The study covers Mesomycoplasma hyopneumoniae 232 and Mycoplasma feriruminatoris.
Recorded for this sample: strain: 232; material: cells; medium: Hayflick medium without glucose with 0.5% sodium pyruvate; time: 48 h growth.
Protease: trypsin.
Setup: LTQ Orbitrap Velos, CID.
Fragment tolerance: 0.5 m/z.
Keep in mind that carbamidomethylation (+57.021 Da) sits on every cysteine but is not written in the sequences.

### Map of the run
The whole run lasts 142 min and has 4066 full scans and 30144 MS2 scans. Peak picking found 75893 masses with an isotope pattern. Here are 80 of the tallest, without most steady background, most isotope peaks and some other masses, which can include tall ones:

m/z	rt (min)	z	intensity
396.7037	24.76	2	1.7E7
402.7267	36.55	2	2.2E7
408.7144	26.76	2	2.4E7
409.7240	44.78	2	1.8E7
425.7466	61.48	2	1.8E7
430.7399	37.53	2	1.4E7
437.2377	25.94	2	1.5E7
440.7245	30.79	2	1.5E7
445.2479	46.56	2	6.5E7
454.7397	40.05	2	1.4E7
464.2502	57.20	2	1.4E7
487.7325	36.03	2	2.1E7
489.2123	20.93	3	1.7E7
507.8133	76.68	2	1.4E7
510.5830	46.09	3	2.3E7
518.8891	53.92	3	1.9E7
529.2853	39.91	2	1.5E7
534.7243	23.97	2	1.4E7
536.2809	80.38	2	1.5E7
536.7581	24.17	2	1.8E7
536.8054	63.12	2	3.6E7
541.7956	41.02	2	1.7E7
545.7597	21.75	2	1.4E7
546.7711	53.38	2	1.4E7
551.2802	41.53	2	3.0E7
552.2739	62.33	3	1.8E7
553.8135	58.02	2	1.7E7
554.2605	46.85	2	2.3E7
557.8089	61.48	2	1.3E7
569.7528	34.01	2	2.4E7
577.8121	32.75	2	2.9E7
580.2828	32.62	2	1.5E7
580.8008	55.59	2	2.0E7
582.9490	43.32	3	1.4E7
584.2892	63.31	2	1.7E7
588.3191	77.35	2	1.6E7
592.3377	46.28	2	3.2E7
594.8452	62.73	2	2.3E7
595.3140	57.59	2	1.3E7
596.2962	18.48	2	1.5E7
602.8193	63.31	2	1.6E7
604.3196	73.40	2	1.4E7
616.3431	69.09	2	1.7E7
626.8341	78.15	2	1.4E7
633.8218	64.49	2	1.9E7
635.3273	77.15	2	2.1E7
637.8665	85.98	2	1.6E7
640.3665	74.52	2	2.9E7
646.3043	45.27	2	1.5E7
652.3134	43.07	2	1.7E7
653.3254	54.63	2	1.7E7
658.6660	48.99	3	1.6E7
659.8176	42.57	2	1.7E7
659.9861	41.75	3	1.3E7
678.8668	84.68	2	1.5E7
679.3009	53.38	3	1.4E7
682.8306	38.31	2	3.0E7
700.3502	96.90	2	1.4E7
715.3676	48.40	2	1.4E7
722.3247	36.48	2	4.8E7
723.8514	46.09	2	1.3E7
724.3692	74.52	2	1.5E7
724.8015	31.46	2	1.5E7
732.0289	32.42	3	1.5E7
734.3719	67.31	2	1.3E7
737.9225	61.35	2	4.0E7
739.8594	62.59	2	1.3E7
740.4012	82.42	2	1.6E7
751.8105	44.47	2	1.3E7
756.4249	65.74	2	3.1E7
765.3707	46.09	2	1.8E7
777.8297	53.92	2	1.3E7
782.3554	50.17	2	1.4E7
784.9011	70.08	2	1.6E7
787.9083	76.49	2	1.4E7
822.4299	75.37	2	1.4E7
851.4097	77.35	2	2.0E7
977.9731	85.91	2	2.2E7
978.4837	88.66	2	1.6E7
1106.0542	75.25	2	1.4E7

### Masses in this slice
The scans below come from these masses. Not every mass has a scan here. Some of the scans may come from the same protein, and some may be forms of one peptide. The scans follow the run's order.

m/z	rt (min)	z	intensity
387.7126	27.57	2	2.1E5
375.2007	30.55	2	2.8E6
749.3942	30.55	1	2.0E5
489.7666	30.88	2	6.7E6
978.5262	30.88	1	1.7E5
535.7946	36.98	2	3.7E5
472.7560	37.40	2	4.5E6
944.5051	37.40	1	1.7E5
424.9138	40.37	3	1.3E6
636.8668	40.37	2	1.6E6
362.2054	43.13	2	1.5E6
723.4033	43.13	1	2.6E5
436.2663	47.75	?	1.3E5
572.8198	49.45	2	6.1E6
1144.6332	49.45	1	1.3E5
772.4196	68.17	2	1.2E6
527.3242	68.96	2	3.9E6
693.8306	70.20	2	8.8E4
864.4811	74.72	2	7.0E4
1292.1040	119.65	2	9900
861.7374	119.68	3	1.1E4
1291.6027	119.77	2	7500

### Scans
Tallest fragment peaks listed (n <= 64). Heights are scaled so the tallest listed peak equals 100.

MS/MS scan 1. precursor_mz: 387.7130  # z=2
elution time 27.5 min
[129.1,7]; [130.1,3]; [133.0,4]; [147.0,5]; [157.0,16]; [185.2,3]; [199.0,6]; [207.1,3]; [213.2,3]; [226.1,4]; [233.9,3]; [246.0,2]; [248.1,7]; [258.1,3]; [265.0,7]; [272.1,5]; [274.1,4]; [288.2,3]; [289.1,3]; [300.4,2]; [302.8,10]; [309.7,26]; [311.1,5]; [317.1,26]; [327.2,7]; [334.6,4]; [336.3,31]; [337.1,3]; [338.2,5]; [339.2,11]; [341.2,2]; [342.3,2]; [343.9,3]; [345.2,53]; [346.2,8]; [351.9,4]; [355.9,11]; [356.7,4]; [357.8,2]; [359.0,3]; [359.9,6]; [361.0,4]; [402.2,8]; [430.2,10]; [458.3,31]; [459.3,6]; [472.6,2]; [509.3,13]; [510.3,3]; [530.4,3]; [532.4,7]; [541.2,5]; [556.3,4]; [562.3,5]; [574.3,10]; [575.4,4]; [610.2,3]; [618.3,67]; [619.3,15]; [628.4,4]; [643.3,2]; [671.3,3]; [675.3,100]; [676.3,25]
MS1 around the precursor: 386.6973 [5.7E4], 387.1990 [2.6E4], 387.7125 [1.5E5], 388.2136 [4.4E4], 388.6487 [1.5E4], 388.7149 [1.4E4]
Peak labels: 147.0 y1+ +K; 248.1 y2+ +T; 345.2 y3+ +P; 458.3 y4+ +I; 618.3 y5+ +C; 309.7 y5++; 675.3 y6+ +G; 157.0 b2+ +VG; 317.1 b3+ +C; 430.2 b4+ +I; 628.4 b6+ +PT; 327.2 y3-H2O+; 509.3 b5-H2O+; 610.2 b6-H2O+; 459.3 y4+ M+1; 510.3 b5-H2O+ M+1; 619.3 y5+ M+1; 676.3 y6+ M+1
Best candidate: VGCIPTK
Match confidence: confident

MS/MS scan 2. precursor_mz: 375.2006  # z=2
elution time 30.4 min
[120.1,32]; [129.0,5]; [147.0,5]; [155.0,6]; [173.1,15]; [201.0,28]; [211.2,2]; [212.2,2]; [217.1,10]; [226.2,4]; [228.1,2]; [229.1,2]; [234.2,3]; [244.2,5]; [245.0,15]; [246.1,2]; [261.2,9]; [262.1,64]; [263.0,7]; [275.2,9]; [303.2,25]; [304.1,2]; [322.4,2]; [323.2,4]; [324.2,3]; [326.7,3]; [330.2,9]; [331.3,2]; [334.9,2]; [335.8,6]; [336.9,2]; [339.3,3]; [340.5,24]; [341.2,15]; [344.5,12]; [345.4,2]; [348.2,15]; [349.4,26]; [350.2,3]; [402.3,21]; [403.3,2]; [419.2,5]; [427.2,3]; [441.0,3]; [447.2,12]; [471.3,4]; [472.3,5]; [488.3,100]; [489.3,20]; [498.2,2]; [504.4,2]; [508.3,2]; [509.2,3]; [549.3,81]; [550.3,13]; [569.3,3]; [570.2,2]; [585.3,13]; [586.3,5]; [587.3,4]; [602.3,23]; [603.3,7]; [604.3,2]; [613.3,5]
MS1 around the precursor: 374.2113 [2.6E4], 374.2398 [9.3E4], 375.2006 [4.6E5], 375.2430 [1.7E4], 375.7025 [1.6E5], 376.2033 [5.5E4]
Peak labels: 303.2 y3+ +GAR; 402.3 y4+ +V; 549.3 y5+ +F; 275.2 y5++; 201.0 b2+ +AE; 348.2 b3+ +F; 447.2 b4+ +V; 228.1 y2-H2O+; 330.2 b3-H2O+; 173.1 a2+; 419.2 a4+; 120.1 immonium F; 403.3 y4+ M+1; 550.3 y5+ M+1
Best candidate: AEFVGAR
Match confidence: fairly confident

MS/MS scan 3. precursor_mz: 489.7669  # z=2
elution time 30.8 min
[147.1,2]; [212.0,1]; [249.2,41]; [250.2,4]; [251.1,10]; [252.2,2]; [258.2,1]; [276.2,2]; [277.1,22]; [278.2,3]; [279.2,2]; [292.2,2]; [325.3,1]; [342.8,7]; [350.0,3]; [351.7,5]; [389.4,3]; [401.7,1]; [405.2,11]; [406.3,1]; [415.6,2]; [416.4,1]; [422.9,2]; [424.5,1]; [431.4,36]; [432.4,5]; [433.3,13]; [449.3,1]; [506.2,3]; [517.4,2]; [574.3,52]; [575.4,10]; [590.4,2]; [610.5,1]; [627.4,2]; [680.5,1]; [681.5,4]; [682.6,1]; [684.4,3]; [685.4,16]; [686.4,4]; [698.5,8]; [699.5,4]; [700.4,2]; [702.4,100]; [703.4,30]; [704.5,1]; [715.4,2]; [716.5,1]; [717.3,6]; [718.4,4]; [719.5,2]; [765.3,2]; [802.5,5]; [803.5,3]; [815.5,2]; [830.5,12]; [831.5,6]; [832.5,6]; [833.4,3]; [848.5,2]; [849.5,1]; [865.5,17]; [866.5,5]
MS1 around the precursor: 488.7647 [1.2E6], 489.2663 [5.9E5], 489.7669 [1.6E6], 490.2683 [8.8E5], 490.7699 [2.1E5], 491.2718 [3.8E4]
Peak labels: 147.1 y1+ +K; 276.2 y2+ +E; 389.4 y3+ +I; 574.3 y5+ +GQ; 702.4 y6+ +Q; 351.7 y6++; 865.5 y7+ +Y; 433.3 y7++; 277.1 b2+ +IY; 405.2 b3+ +Q; 590.4 b5+ +GQ; 832.5 b7+ +IE; 684.4 y6-H2O+; 848.5 y7-NH3+; 249.2 a2+; 685.4 b6-H2O+ or y6-NH3+; 406.3 b3+ M+1; 575.4 y5+ M+1; 833.4 b7+ M+1; 849.5 y7-NH3+ M+1; 866.5 y7+ M+1
Best candidate: IYQGQIEK
Match confidence: confident

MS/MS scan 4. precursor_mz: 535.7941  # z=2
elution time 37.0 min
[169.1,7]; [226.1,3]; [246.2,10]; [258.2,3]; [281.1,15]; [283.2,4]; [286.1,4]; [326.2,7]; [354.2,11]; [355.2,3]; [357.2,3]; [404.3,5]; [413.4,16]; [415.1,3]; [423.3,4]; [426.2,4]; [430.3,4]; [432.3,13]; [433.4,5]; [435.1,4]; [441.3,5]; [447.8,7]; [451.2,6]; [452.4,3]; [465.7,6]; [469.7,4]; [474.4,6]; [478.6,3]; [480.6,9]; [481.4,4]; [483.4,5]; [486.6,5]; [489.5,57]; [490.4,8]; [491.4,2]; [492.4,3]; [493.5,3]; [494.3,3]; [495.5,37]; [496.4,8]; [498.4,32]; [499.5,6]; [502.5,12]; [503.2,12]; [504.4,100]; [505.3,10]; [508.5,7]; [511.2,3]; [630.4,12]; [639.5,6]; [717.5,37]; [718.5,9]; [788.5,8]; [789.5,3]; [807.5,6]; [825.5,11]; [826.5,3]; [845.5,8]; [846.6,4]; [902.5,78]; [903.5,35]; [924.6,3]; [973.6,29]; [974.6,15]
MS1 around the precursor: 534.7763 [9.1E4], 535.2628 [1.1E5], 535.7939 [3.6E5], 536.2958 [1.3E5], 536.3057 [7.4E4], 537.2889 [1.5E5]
Peak labels: 246.2 y2+ +VK; 432.3 y4+ +GE; 630.4 y6+ +VV; 717.5 y7+ +S; 788.5 y8+ +A; 845.5 y9+ +G; 902.5 y10+ +G; 973.6 y11+ +A; 169.1 b2+ +PA; 226.1 b3+ +G; 283.2 b4+ +G; 354.2 b5+ +A; 441.3 b6+ +S; 639.5 b8+ +VV; 825.5 b10+ +GE; 924.6 b11+ +V; 357.2 y3-H2O+; 807.5 b10-H2O+; 326.2 a5+; 355.2 b5+ M+1; 433.4 y4+ M+1; 718.5 y7+ M+1; 789.5 y8+ M+1; 826.5 b10+ M+1; 846.6 y9+ M+1; 903.5 y10+ M+1; 974.6 y11+ M+1
Best candidate: PAGGASVVGEVK
Match confidence: confident

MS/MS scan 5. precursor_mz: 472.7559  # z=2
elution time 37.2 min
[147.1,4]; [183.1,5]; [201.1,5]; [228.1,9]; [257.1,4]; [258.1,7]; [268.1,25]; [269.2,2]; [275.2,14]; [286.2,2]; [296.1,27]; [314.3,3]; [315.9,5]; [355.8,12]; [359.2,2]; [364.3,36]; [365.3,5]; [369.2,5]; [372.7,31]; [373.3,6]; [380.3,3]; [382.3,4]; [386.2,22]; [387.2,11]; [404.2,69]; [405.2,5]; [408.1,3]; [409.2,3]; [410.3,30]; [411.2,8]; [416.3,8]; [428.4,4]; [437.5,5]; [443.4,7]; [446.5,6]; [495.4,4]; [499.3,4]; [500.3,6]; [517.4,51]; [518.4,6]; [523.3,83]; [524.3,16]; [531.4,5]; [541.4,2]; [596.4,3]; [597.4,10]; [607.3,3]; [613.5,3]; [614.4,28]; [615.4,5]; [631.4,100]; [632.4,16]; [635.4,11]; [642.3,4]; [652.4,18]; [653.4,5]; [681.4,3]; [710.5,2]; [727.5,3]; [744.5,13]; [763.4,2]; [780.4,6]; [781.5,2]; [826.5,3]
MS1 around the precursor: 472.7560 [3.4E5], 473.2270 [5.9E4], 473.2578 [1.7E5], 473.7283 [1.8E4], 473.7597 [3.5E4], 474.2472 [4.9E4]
Peak labels: 147.1 y1+ +K; 275.2 y2+ +Q; 404.2 y3+ +E; 517.4 y4+ +L; 631.4 y5+ +N; 744.5 y6+ +I; 372.7 y6++; 201.1 b2+ +EA; 314.3 b3+ +I; 428.4 b4+ +N; 541.4 b5+ +L; 386.2 y3-H2O+; 499.3 y4-H2O+; 500.3 y4-NH3+; 614.4 y5-NH3+; 727.5 y6-NH3+; 183.1 b2-H2O+; 296.1 b3-H2O+; 410.3 b4-H2O+; 523.3 b5-H2O+; 652.4 b6-H2O+; 780.4 b7-H2O+; 286.2 a3+; 405.2 y3+ M+1; 518.4 y4+ M+1; 615.4 y5-NH3+ M+1; 632.4 y5+ M+1
Best candidate: EAINLEQK
Match confidence: confident

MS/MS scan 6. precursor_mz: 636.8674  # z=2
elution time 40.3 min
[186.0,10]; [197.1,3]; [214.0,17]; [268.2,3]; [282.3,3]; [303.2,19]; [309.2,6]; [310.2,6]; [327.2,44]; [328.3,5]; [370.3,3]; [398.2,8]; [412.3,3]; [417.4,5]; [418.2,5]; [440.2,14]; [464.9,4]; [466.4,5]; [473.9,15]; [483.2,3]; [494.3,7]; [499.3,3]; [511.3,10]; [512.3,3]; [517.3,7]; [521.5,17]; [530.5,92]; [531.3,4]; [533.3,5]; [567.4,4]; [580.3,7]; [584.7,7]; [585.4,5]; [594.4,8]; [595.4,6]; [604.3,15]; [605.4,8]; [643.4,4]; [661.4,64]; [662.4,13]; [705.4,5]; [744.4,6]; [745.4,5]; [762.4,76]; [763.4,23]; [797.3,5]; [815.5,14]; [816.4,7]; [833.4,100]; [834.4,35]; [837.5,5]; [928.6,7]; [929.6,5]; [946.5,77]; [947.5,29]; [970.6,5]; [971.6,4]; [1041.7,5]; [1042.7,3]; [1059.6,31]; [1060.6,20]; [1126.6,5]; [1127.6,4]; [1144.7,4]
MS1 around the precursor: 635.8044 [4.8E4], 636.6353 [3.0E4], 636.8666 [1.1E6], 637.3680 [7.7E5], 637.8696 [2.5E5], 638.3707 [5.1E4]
Peak labels: 303.2 y2+ +RK; 418.2 y3+ +D; 517.3 y4+ +V; 604.3 y5+ +S; 661.4 y6+ +G; 762.4 y7+ +T; 833.4 y8+ +A; 946.5 y9+ +L; 473.9 y9++; 1059.6 y10+ +I; 530.5 y10++; 214.0 b2+ +NV; 327.2 b3+ +I; 440.2 b4+ +L; 511.3 b5+ +A; 970.6 b10+; 1126.6 b11+ +R; 499.3 y4-H2O+; 643.4 y6-H2O+; 744.4 y7-H2O+; 928.6 y9-H2O+; 1041.7 y10-H2O+; 521.5 y10-H2O++; 197.1 b2-NH3+; 309.2 b3-H2O+; 494.3 b5-NH3+; 594.4 b6-H2O+; 837.5 b9-H2O+; 186.0 a2+; 412.3 a4+; 483.2 a5+; 512.3 b5+ M+1; 605.4 y5+ M+1; 662.4 y6+ M+1; 763.4 y7+ M+1; 834.4 y8+ M+1; 947.5 y9+ M+1; 971.6 b10+ M+1; 1042.7 y10-H2O+ M+1; 1060.6 y10+ M+1; 1127.6 b11+ M+1
Best candidate: NVILATGSVDRK
Match confidence: confident

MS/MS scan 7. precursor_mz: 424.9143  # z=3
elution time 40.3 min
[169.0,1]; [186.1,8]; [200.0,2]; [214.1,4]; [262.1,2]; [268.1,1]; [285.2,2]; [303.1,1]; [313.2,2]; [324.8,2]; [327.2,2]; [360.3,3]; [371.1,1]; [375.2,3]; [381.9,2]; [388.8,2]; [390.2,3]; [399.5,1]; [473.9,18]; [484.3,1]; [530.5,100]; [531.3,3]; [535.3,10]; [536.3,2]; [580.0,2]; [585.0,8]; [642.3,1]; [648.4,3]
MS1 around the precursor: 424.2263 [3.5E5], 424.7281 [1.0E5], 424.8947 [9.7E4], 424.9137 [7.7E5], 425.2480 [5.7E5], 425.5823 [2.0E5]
The same neutral mass as scan 6, at another charge and at about the same time. The peaks in common include that scan's b2+, y9++ and y10++.
Peak labels: 381.9 y7++; 473.9 y9++ +LA; 530.5 y10++ +I; 580.0 y11++ +V; 214.1 b2+ +NV; 285.2 y2-H2O+; 186.1 a2+
Best candidate: NVILATGSVDRK
Match confidence: fairly confident

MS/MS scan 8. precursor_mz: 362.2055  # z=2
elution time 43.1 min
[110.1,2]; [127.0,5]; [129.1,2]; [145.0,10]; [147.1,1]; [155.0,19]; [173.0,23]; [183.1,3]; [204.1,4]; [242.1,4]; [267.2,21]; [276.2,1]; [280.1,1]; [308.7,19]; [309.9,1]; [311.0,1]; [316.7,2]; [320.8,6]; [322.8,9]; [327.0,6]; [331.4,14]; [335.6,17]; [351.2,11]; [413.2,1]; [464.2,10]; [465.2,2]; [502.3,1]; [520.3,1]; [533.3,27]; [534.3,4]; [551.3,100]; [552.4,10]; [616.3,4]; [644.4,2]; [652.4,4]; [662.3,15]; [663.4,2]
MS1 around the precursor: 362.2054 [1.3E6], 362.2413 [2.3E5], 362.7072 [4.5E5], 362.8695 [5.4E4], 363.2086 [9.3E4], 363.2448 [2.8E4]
Peak labels: 147.1 y1+ +K; 204.1 y2+ +G; 351.2 y3+ +F; 464.2 y4+ +I; 551.3 y5+ +S; 652.4 y6+ +T; 327.0 y6++; 173.0 b2+ +AT; 533.3 y5-H2O+; 267.2 y5-H2O++; 155.0 b2-H2O+; 242.1 b3-H2O+; 502.3 b5-H2O+; 145.0 a2+; 465.2 y4+ M+1; 552.4 y5+ M+1
Best candidate: ATSIFGK
Match confidence: confident

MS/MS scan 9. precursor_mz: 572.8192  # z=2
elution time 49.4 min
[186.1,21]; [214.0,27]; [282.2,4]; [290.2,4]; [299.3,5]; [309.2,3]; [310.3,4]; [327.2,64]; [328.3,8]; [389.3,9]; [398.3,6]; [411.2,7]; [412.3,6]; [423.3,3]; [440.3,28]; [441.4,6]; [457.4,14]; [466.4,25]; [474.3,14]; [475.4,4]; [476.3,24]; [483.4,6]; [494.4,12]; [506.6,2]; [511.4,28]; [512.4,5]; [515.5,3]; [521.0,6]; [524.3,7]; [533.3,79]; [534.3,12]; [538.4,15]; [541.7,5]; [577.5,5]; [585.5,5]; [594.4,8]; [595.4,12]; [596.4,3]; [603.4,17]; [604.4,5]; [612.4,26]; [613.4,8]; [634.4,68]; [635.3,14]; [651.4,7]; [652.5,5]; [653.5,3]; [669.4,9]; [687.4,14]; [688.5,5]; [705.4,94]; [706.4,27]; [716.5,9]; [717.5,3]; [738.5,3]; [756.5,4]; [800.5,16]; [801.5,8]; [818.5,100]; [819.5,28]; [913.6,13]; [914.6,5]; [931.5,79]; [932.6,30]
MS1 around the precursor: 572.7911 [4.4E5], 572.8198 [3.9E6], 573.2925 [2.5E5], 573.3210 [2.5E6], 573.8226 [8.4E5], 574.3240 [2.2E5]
Against scan 6, this peptide measures about 128.10 Da lighter. Recurring here: scan 6's b2+, b3+, b4+ and b5+. Shifted by that mass: that scan's y3+ to 290.2 (y2+ here), y4+ to 389.3 (y3+ here), y5+ to 476.3 (y4+ here), y6+ to 533.3 (y5+ here), y7+ to 634.4 (y6+ here).
Peak labels: 290.2 y2+ +DR; 389.3 y3+ +V; 476.3 y4+ +S; 533.3 y5+ +G; 634.4 y6+ +T; 705.4 y7+ +A; 818.5 y8+ +L; 931.5 y9+ +I; 466.4 y9++; 214.0 b2+ +NV; 327.2 b3+ +I; 440.3 b4+ +L; 511.4 b5+ +A; 612.4 b6+ +T; 669.4 b7+ +G; 756.5 b8+ +S; 687.4 y7-H2O+; 800.5 y8-H2O+; 913.6 y9-H2O+; 457.4 y9-H2O++; 310.3 b3-NH3+; 423.3 b4-NH3+; 494.4 b5-NH3+; 594.4 b6-H2O+; 595.4 b6-NH3+; 651.4 b7-H2O+; 738.5 b8-H2O+; 186.1 a2+; 299.3 a3+; 483.4 a5+; 441.4 b4+ M+1; 512.4 b5+ M+1; 534.3 y5+ M+1; 596.4 b6-NH3+ M+1; 613.4 b6+ M+1; 635.3 y6+ M+1; 688.5 y7-H2O+ M+1; 706.4 y7+ M+1; 801.5 y8-H2O+ M+1; 819.5 y8+ M+1; 932.6 y9+ M+1
Best candidate: NVILATGSVDR
Match confidence: confident

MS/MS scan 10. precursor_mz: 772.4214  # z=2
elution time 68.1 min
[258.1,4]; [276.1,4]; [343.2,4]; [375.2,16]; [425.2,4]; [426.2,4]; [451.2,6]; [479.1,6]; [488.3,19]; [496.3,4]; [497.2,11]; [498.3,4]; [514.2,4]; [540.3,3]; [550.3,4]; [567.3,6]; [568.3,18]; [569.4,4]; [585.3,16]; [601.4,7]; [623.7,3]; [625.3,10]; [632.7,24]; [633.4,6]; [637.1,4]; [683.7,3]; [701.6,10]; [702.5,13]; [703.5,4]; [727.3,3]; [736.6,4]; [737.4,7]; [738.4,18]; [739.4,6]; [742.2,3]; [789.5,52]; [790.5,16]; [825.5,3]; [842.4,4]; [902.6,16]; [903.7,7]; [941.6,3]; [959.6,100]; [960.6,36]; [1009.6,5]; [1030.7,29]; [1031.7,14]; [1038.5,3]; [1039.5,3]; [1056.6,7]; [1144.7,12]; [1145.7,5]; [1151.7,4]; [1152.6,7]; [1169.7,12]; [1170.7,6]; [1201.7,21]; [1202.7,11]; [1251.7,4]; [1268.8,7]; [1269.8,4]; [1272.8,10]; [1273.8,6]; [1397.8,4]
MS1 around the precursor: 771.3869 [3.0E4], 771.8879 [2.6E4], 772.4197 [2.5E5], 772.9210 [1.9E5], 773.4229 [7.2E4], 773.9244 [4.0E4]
Peak labels: 276.1 y2+ +EK; 375.2 y3+ +V; 488.3 y4+ +I; 601.4 y5+ +L; 702.5 y6+ +T; 789.5 y7+ +S; 902.6 y8+ +L; 959.6 y9+ +G; 1030.7 y10+ +A; 1144.7 y11+ +N; 1201.7 y12+ +G; 1272.8 y13+ +A; 637.1 y13++; 701.6 y14++ +E; 343.2 b4+; 514.2 b6+ +GN; 585.3 b7+ +A; 842.4 b10+ +GLS; 1056.6 b12+ +TL; 1169.7 b13+ +I; 1268.8 b14+ +V; 1397.8 b15+ +E; 258.1 y2-H2O+; 941.6 y9-H2O+; 496.3 b6-H2O+; 497.2 b6-NH3+; 567.3 b7-H2O+; 568.3 b7-NH3+; 625.3 b8-NH3+; 737.4 b9-H2O+; 738.4 b9-NH3+; 825.5 b10-NH3+; 1038.5 b12-H2O+; 1039.5 b12-NH3+; 1151.7 b13-H2O+; 1152.6 b13-NH3+; 1251.7 b14-NH3+; 498.3 b6-NH3+ M+1; 569.4 b7-NH3+ M+1; 703.5 y6+ M+1; 739.4 b9-NH3+ M+1; 790.5 y7+ M+1; 903.7 y8+ M+1; 960.6 y9+ M+1; 1031.7 y10+ M+1; 1145.7 y11+ M+1; 1170.7 b13+ M+1; 1202.7 y12+ M+1; 1269.8 b14+ M+1; 1273.8 y13+ M+1
Best candidate: AAEAGNAGLSTLIVEK
Match confidence: confident

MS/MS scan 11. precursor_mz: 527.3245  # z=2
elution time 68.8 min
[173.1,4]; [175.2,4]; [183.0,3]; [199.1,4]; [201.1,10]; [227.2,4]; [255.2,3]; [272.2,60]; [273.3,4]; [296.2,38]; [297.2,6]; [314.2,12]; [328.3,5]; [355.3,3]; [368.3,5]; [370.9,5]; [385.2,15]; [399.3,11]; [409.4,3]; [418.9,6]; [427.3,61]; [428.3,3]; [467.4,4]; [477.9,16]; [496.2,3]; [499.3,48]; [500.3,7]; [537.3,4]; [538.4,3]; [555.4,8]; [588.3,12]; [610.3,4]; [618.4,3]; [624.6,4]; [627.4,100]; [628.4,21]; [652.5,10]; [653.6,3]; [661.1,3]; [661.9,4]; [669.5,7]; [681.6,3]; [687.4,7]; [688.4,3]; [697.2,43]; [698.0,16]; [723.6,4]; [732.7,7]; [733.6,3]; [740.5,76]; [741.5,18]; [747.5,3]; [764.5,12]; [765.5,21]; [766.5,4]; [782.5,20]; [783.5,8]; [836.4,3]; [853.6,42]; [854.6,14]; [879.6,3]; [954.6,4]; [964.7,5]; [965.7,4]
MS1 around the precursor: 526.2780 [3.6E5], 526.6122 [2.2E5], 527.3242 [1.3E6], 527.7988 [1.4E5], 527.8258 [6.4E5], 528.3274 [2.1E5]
Peak labels: 175.2 y1+ +R; 272.2 y2+ +P; 385.2 y3+ +L; 499.3 y4+ +N; 627.4 y5+ +Q; 740.5 y6+ +L; 853.6 y7+ +I; 954.6 y8+ +T; 477.9 y8++; 201.1 b2+ +VT; 427.3 b4+ +IL; 555.4 b5+ +Q; 669.5 b6+ +N; 782.5 b7+ +L; 879.6 b8+ +P; 255.2 y2-NH3+; 368.3 y3-NH3+; 610.3 y5-NH3+; 183.0 b2-H2O+; 296.2 b3-H2O+; 409.4 b4-H2O+; 537.3 b5-H2O+; 652.5 b6-NH3+; 764.5 b7-H2O+; 765.5 b7-NH3+; 173.1 a2+; 399.3 a4+; 314.2 b3+ or y5++; 428.3 b4+ M+1; 500.3 y4+ M+1; 628.4 y5+ M+1; 653.6 b6-NH3+ M+1; 741.5 y6+ M+1; 766.5 b7-NH3+ M+1; 783.5 b7+ M+1; 854.6 y7+ M+1
Best candidate: VTILQNLPR
Match confidence: confident

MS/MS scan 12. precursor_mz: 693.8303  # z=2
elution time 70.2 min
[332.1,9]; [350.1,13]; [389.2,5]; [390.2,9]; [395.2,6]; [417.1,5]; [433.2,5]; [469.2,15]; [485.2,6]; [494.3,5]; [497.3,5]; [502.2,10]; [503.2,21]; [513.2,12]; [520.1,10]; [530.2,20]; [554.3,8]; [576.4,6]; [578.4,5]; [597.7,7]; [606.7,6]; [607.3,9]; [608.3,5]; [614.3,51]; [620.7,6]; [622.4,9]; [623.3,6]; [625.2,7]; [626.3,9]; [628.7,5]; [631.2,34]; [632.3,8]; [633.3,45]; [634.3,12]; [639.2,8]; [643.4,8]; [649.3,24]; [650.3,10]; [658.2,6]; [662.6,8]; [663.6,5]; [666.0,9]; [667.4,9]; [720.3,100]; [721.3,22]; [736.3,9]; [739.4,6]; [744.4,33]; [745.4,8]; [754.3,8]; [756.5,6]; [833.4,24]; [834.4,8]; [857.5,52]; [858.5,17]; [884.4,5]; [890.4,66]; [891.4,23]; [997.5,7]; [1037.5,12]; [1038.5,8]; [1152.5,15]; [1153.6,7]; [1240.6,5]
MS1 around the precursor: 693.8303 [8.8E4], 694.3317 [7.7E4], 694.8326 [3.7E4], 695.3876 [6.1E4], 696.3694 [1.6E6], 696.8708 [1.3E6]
Peak labels: 576.4 y5+; 633.3 y6+ +G; 720.3 y7+ +S; 833.4 y8+ +L; 890.4 y9+ +G; 1037.5 y10+ +F; 1152.5 y11+ +D; 350.1 b3+ +FSD; 554.3 b5+ +FG; 667.4 b6+ +L; 754.3 b7+ +S; 1240.6 b12+; 332.1 b3-H2O+; 649.3 b6-H2O+; 736.3 b7-H2O+; 469.2 a4+; 634.3 y6+ M+1; 650.3 b6-H2O+ M+1; 721.3 y7+ M+1; 834.4 y8+ M+1; 891.4 y9+ M+1; 1038.5 y10+ M+1; 1153.6 y11+ M+1
Best candidate: FSDFGLSGNSDLK
Match confidence: confident

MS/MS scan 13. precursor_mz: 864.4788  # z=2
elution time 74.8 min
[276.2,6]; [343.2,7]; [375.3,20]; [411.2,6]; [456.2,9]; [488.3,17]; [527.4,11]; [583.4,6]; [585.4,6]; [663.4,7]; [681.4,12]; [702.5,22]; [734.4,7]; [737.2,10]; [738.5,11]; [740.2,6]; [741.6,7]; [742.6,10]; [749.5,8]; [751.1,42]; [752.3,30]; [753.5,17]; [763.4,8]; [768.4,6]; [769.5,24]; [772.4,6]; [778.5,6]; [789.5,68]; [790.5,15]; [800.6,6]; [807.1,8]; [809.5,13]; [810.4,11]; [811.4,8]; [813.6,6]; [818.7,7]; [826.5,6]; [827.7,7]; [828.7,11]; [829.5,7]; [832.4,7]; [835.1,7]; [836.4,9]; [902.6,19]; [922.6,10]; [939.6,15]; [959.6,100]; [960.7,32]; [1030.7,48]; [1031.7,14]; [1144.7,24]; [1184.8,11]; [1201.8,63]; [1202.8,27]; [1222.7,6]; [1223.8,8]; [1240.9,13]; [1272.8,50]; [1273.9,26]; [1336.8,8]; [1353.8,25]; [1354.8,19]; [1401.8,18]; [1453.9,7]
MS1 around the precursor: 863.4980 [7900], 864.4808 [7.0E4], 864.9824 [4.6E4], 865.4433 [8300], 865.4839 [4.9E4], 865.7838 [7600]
Relative to scan 10, the neutral mass is about 184.11 Da heavier. Recurring here: scan 10's y6+, y7+, y8+, y9+, y10+, y11+, y12+ and y13+. Moved by the same mass: that scan's b4+ to 527.4 (b6+ here), b7+ to 769.5 (b9+ here), b13+ to 1353.8 (b15+ here).
Peak labels: 276.2 y2+ +EK; 375.3 y3+ +V; 488.3 y4+ +I; 702.5 y6+ +TL; 789.5 y7+ +S; 902.6 y8+ +L; 959.6 y9+ +G; 1030.7 y10+ +A; 1144.7 y11+ +N; 1201.8 y12+ +G; 1272.8 y13+ +A; 1401.8 y14+ +E; 737.2 y15++ +A; 456.2 b5+; 527.4 b6+ +A; 769.5 b9+ +GNA; 826.5 b10+ +G; 939.6 b11+ +L; 1353.8 b15+; 583.4 y5-H2O+; 1184.8 y12-NH3+; 763.4 y16-H2O++; 681.4 b8-NH3+; 809.5 b10-NH3+; 922.6 b11-NH3+; 1222.7 b14-H2O+; 1223.8 b14-NH3+; 1336.8 b15-NH3+; 790.5 y7+ M+1; 960.7 y9+ M+1; 1031.7 y10+ M+1; 1202.8 y12+ M+1; 1273.9 y13+ M+1; 1354.8 b15+ M+1
Best candidate: LAAAEAGNAGLSTLIVEK
Match confidence: confident

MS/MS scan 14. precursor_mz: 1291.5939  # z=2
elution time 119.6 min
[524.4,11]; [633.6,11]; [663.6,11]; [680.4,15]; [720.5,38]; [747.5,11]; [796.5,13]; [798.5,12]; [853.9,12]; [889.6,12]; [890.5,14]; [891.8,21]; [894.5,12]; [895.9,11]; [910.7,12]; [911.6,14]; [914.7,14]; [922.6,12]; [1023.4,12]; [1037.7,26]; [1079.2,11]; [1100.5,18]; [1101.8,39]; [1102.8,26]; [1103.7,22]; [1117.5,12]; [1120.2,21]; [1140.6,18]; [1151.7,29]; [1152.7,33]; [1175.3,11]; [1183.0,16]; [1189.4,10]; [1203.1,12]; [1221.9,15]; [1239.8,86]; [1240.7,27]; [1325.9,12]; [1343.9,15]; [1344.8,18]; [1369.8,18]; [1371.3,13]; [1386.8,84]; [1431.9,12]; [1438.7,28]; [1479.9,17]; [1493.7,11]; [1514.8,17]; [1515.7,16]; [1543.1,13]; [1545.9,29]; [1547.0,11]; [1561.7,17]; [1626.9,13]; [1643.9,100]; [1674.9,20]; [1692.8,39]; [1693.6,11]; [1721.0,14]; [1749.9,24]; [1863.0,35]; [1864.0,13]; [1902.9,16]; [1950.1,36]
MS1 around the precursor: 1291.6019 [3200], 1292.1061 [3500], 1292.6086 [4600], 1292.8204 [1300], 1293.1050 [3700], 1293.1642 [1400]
Relative to scan 12, this peptide measures about 1195.53 Da heavier. Recurring here: scan 12's y6+, y7+, y9+, y10+ and y11+. Shifted by that mass: scan 12's b3+ to 1545.9 (b13+ here), b5+ to 1749.9 (b15+ here), b6+ to 1863.0 (b16+ here), b7+ to 1950.1 (b17+ here).
Peak labels: 633.6 y6+; 720.5 y7+ +S; 890.5 y9+ +GL; 1037.7 y10+ +F; 1152.7 y11+ +D; 1239.8 y12+ +S; 1386.8 y13+ +F; 1514.8 y14+ +Q; 1643.9 y15+ +E; 1343.9 b11+; 1545.9 b13+ +SD; 1692.8 b14+ +F; 1749.9 b15+ +G; 1863.0 b16+ +L; 1950.1 b17+ +S; 1369.8 y13-NH3+; 922.6 b8-NH3+; 1674.9 b14-H2O+; 798.5 a7+; 911.6 a8+; 1240.7 y12+ M+1; 1515.7 y14+ M+1; 1547.0 b13+ M+1; 1864.0 b16+ M+1
Best candidate: TAEVFDYLEQFSDFGLSGNSDLK
Match confidence: fairly confident

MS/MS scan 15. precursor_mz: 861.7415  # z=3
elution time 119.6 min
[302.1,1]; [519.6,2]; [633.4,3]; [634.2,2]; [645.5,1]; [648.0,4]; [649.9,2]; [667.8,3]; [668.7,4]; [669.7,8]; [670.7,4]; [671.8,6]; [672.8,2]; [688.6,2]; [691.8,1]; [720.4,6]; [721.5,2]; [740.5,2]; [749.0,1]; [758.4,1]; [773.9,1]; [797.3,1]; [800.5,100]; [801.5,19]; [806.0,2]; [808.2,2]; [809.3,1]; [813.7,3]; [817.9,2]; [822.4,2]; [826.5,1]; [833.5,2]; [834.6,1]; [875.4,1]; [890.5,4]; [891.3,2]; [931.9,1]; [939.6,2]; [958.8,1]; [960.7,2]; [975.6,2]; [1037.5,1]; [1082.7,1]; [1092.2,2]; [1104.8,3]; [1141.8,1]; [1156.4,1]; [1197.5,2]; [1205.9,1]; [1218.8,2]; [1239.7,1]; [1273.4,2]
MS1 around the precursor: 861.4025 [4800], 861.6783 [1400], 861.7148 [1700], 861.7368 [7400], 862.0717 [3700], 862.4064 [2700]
Peak labels: 633.4 y6+; 720.4 y7+ +S; 833.5 y8+ +L; 890.5 y9+ +G; 975.6 b17++; 1104.8 b20++ +GNS; 721.5 y7+ M+1; 834.6 y8+ M+1; 891.3 y9+ M+1
Best candidate: TAEVFDYLEQFSDFGLSGNSDLK at M+1
Match confidence: fairly confident

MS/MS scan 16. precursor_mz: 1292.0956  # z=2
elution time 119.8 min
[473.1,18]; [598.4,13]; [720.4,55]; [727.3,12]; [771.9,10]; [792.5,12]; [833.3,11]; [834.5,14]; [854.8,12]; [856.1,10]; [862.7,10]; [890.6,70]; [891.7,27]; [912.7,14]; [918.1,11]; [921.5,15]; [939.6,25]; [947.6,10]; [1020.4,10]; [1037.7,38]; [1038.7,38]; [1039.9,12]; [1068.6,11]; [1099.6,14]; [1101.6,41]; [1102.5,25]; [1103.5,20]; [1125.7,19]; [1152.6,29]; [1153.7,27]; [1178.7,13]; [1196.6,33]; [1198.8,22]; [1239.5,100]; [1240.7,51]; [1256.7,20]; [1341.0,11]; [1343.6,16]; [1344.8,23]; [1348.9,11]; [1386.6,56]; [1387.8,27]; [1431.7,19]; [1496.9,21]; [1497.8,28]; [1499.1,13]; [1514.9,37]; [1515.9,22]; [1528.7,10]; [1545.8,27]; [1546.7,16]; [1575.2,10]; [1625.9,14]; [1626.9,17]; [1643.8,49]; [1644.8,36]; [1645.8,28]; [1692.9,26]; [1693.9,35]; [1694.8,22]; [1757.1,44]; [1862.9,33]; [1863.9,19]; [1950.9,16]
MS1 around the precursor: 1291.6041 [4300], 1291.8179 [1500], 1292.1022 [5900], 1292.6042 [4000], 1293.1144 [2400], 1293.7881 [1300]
Peak labels: 720.4 y7+; 890.6 y9+ +GL; 1037.7 y10+ +F; 1152.6 y11+ +D; 1239.5 y12+ +S; 1386.6 y13+ +F; 1514.9 y14+ +Q; 1643.8 y15+ +E; 1757.1 y16+ +L; 939.6 b8+; 1068.6 b9+ +E; 1196.6 b10+ +Q; 1343.6 b11+ +F; 1545.8 b13+ +SD; 1692.9 b14+ +F; 1862.9 b16+ +GL; 1496.9 y14-H2O+; 1497.8 y14-NH3+; 1625.9 y15-H2O+; 1626.9 y15-NH3+; 921.5 b8-H2O+; 1178.7 b10-H2O+; 1528.7 b13-NH3+; 891.7 y9+ M+1; 1153.7 y11+ M+1; 1240.7 y12+ M+1; 1387.8 y13+ M+1; 1515.9 y14+ M+1; 1546.7 b13+ M+1; 1644.8 y15+ M+1; 1863.9 b16+ M+1
Best candidate: TAEVFDYLEQFSDFGLSGNSDLK at M+1
Match confidence: fairly confident

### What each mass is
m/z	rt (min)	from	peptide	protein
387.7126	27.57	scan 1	VGCIPTK	pdhD
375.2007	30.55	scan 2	AEFVGAR	pdhD
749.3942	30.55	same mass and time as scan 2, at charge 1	AEFVGAR	pdhD
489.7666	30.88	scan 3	IYQGQIEK	pdhD
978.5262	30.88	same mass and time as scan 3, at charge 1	IYQGQIEK	pdhD
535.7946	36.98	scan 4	PAGGASVVGEVK	pdhD
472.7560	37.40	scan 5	EAINLEQK	pdhD
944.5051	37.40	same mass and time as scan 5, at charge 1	EAINLEQK	pdhD
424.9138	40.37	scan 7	NVILATGSVDRK	pdhD
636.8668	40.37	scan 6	NVILATGSVDRK	pdhD
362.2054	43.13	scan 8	ATSIFGK	pdhD
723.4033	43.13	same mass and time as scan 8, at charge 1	ATSIFGK	pdhD
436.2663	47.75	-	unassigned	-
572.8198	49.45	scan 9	NVILATGSVDR	pdhD
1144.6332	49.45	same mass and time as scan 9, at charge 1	NVILATGSVDR	pdhD
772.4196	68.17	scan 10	AAEAGNAGLSTLIVEK	pdhD
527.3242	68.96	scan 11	VTILQNLPR	pdhD
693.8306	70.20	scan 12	FSDFGLSGNSDLK	pdhD
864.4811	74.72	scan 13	LAAAEAGNAGLSTLIVEK	pdhD
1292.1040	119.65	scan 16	TAEVFDYLEQFSDFGLSGNSDLK at M+1	pdhD
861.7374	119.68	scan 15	TAEVFDYLEQFSDFGLSGNSDLK at M+1	pdhD
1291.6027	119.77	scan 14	TAEVFDYLEQFSDFGLSGNSDLK	pdhD

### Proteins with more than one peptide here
- Scans 1, 2, 3, 4, 5, 6, 7, 8, 9, 10, 11, 12, 13, 14, 15 and 16: 13 peptides of Dihydrolipoyl dehydrogenase (pdhD, Q600F1, Mesomycoplasma hyopneumoniae). These scans cover residues 96-107, 152-159, 174-191, 201-207, 212-234, 264-277, 290-301, 321-328 and 355-363 of its 615 residues.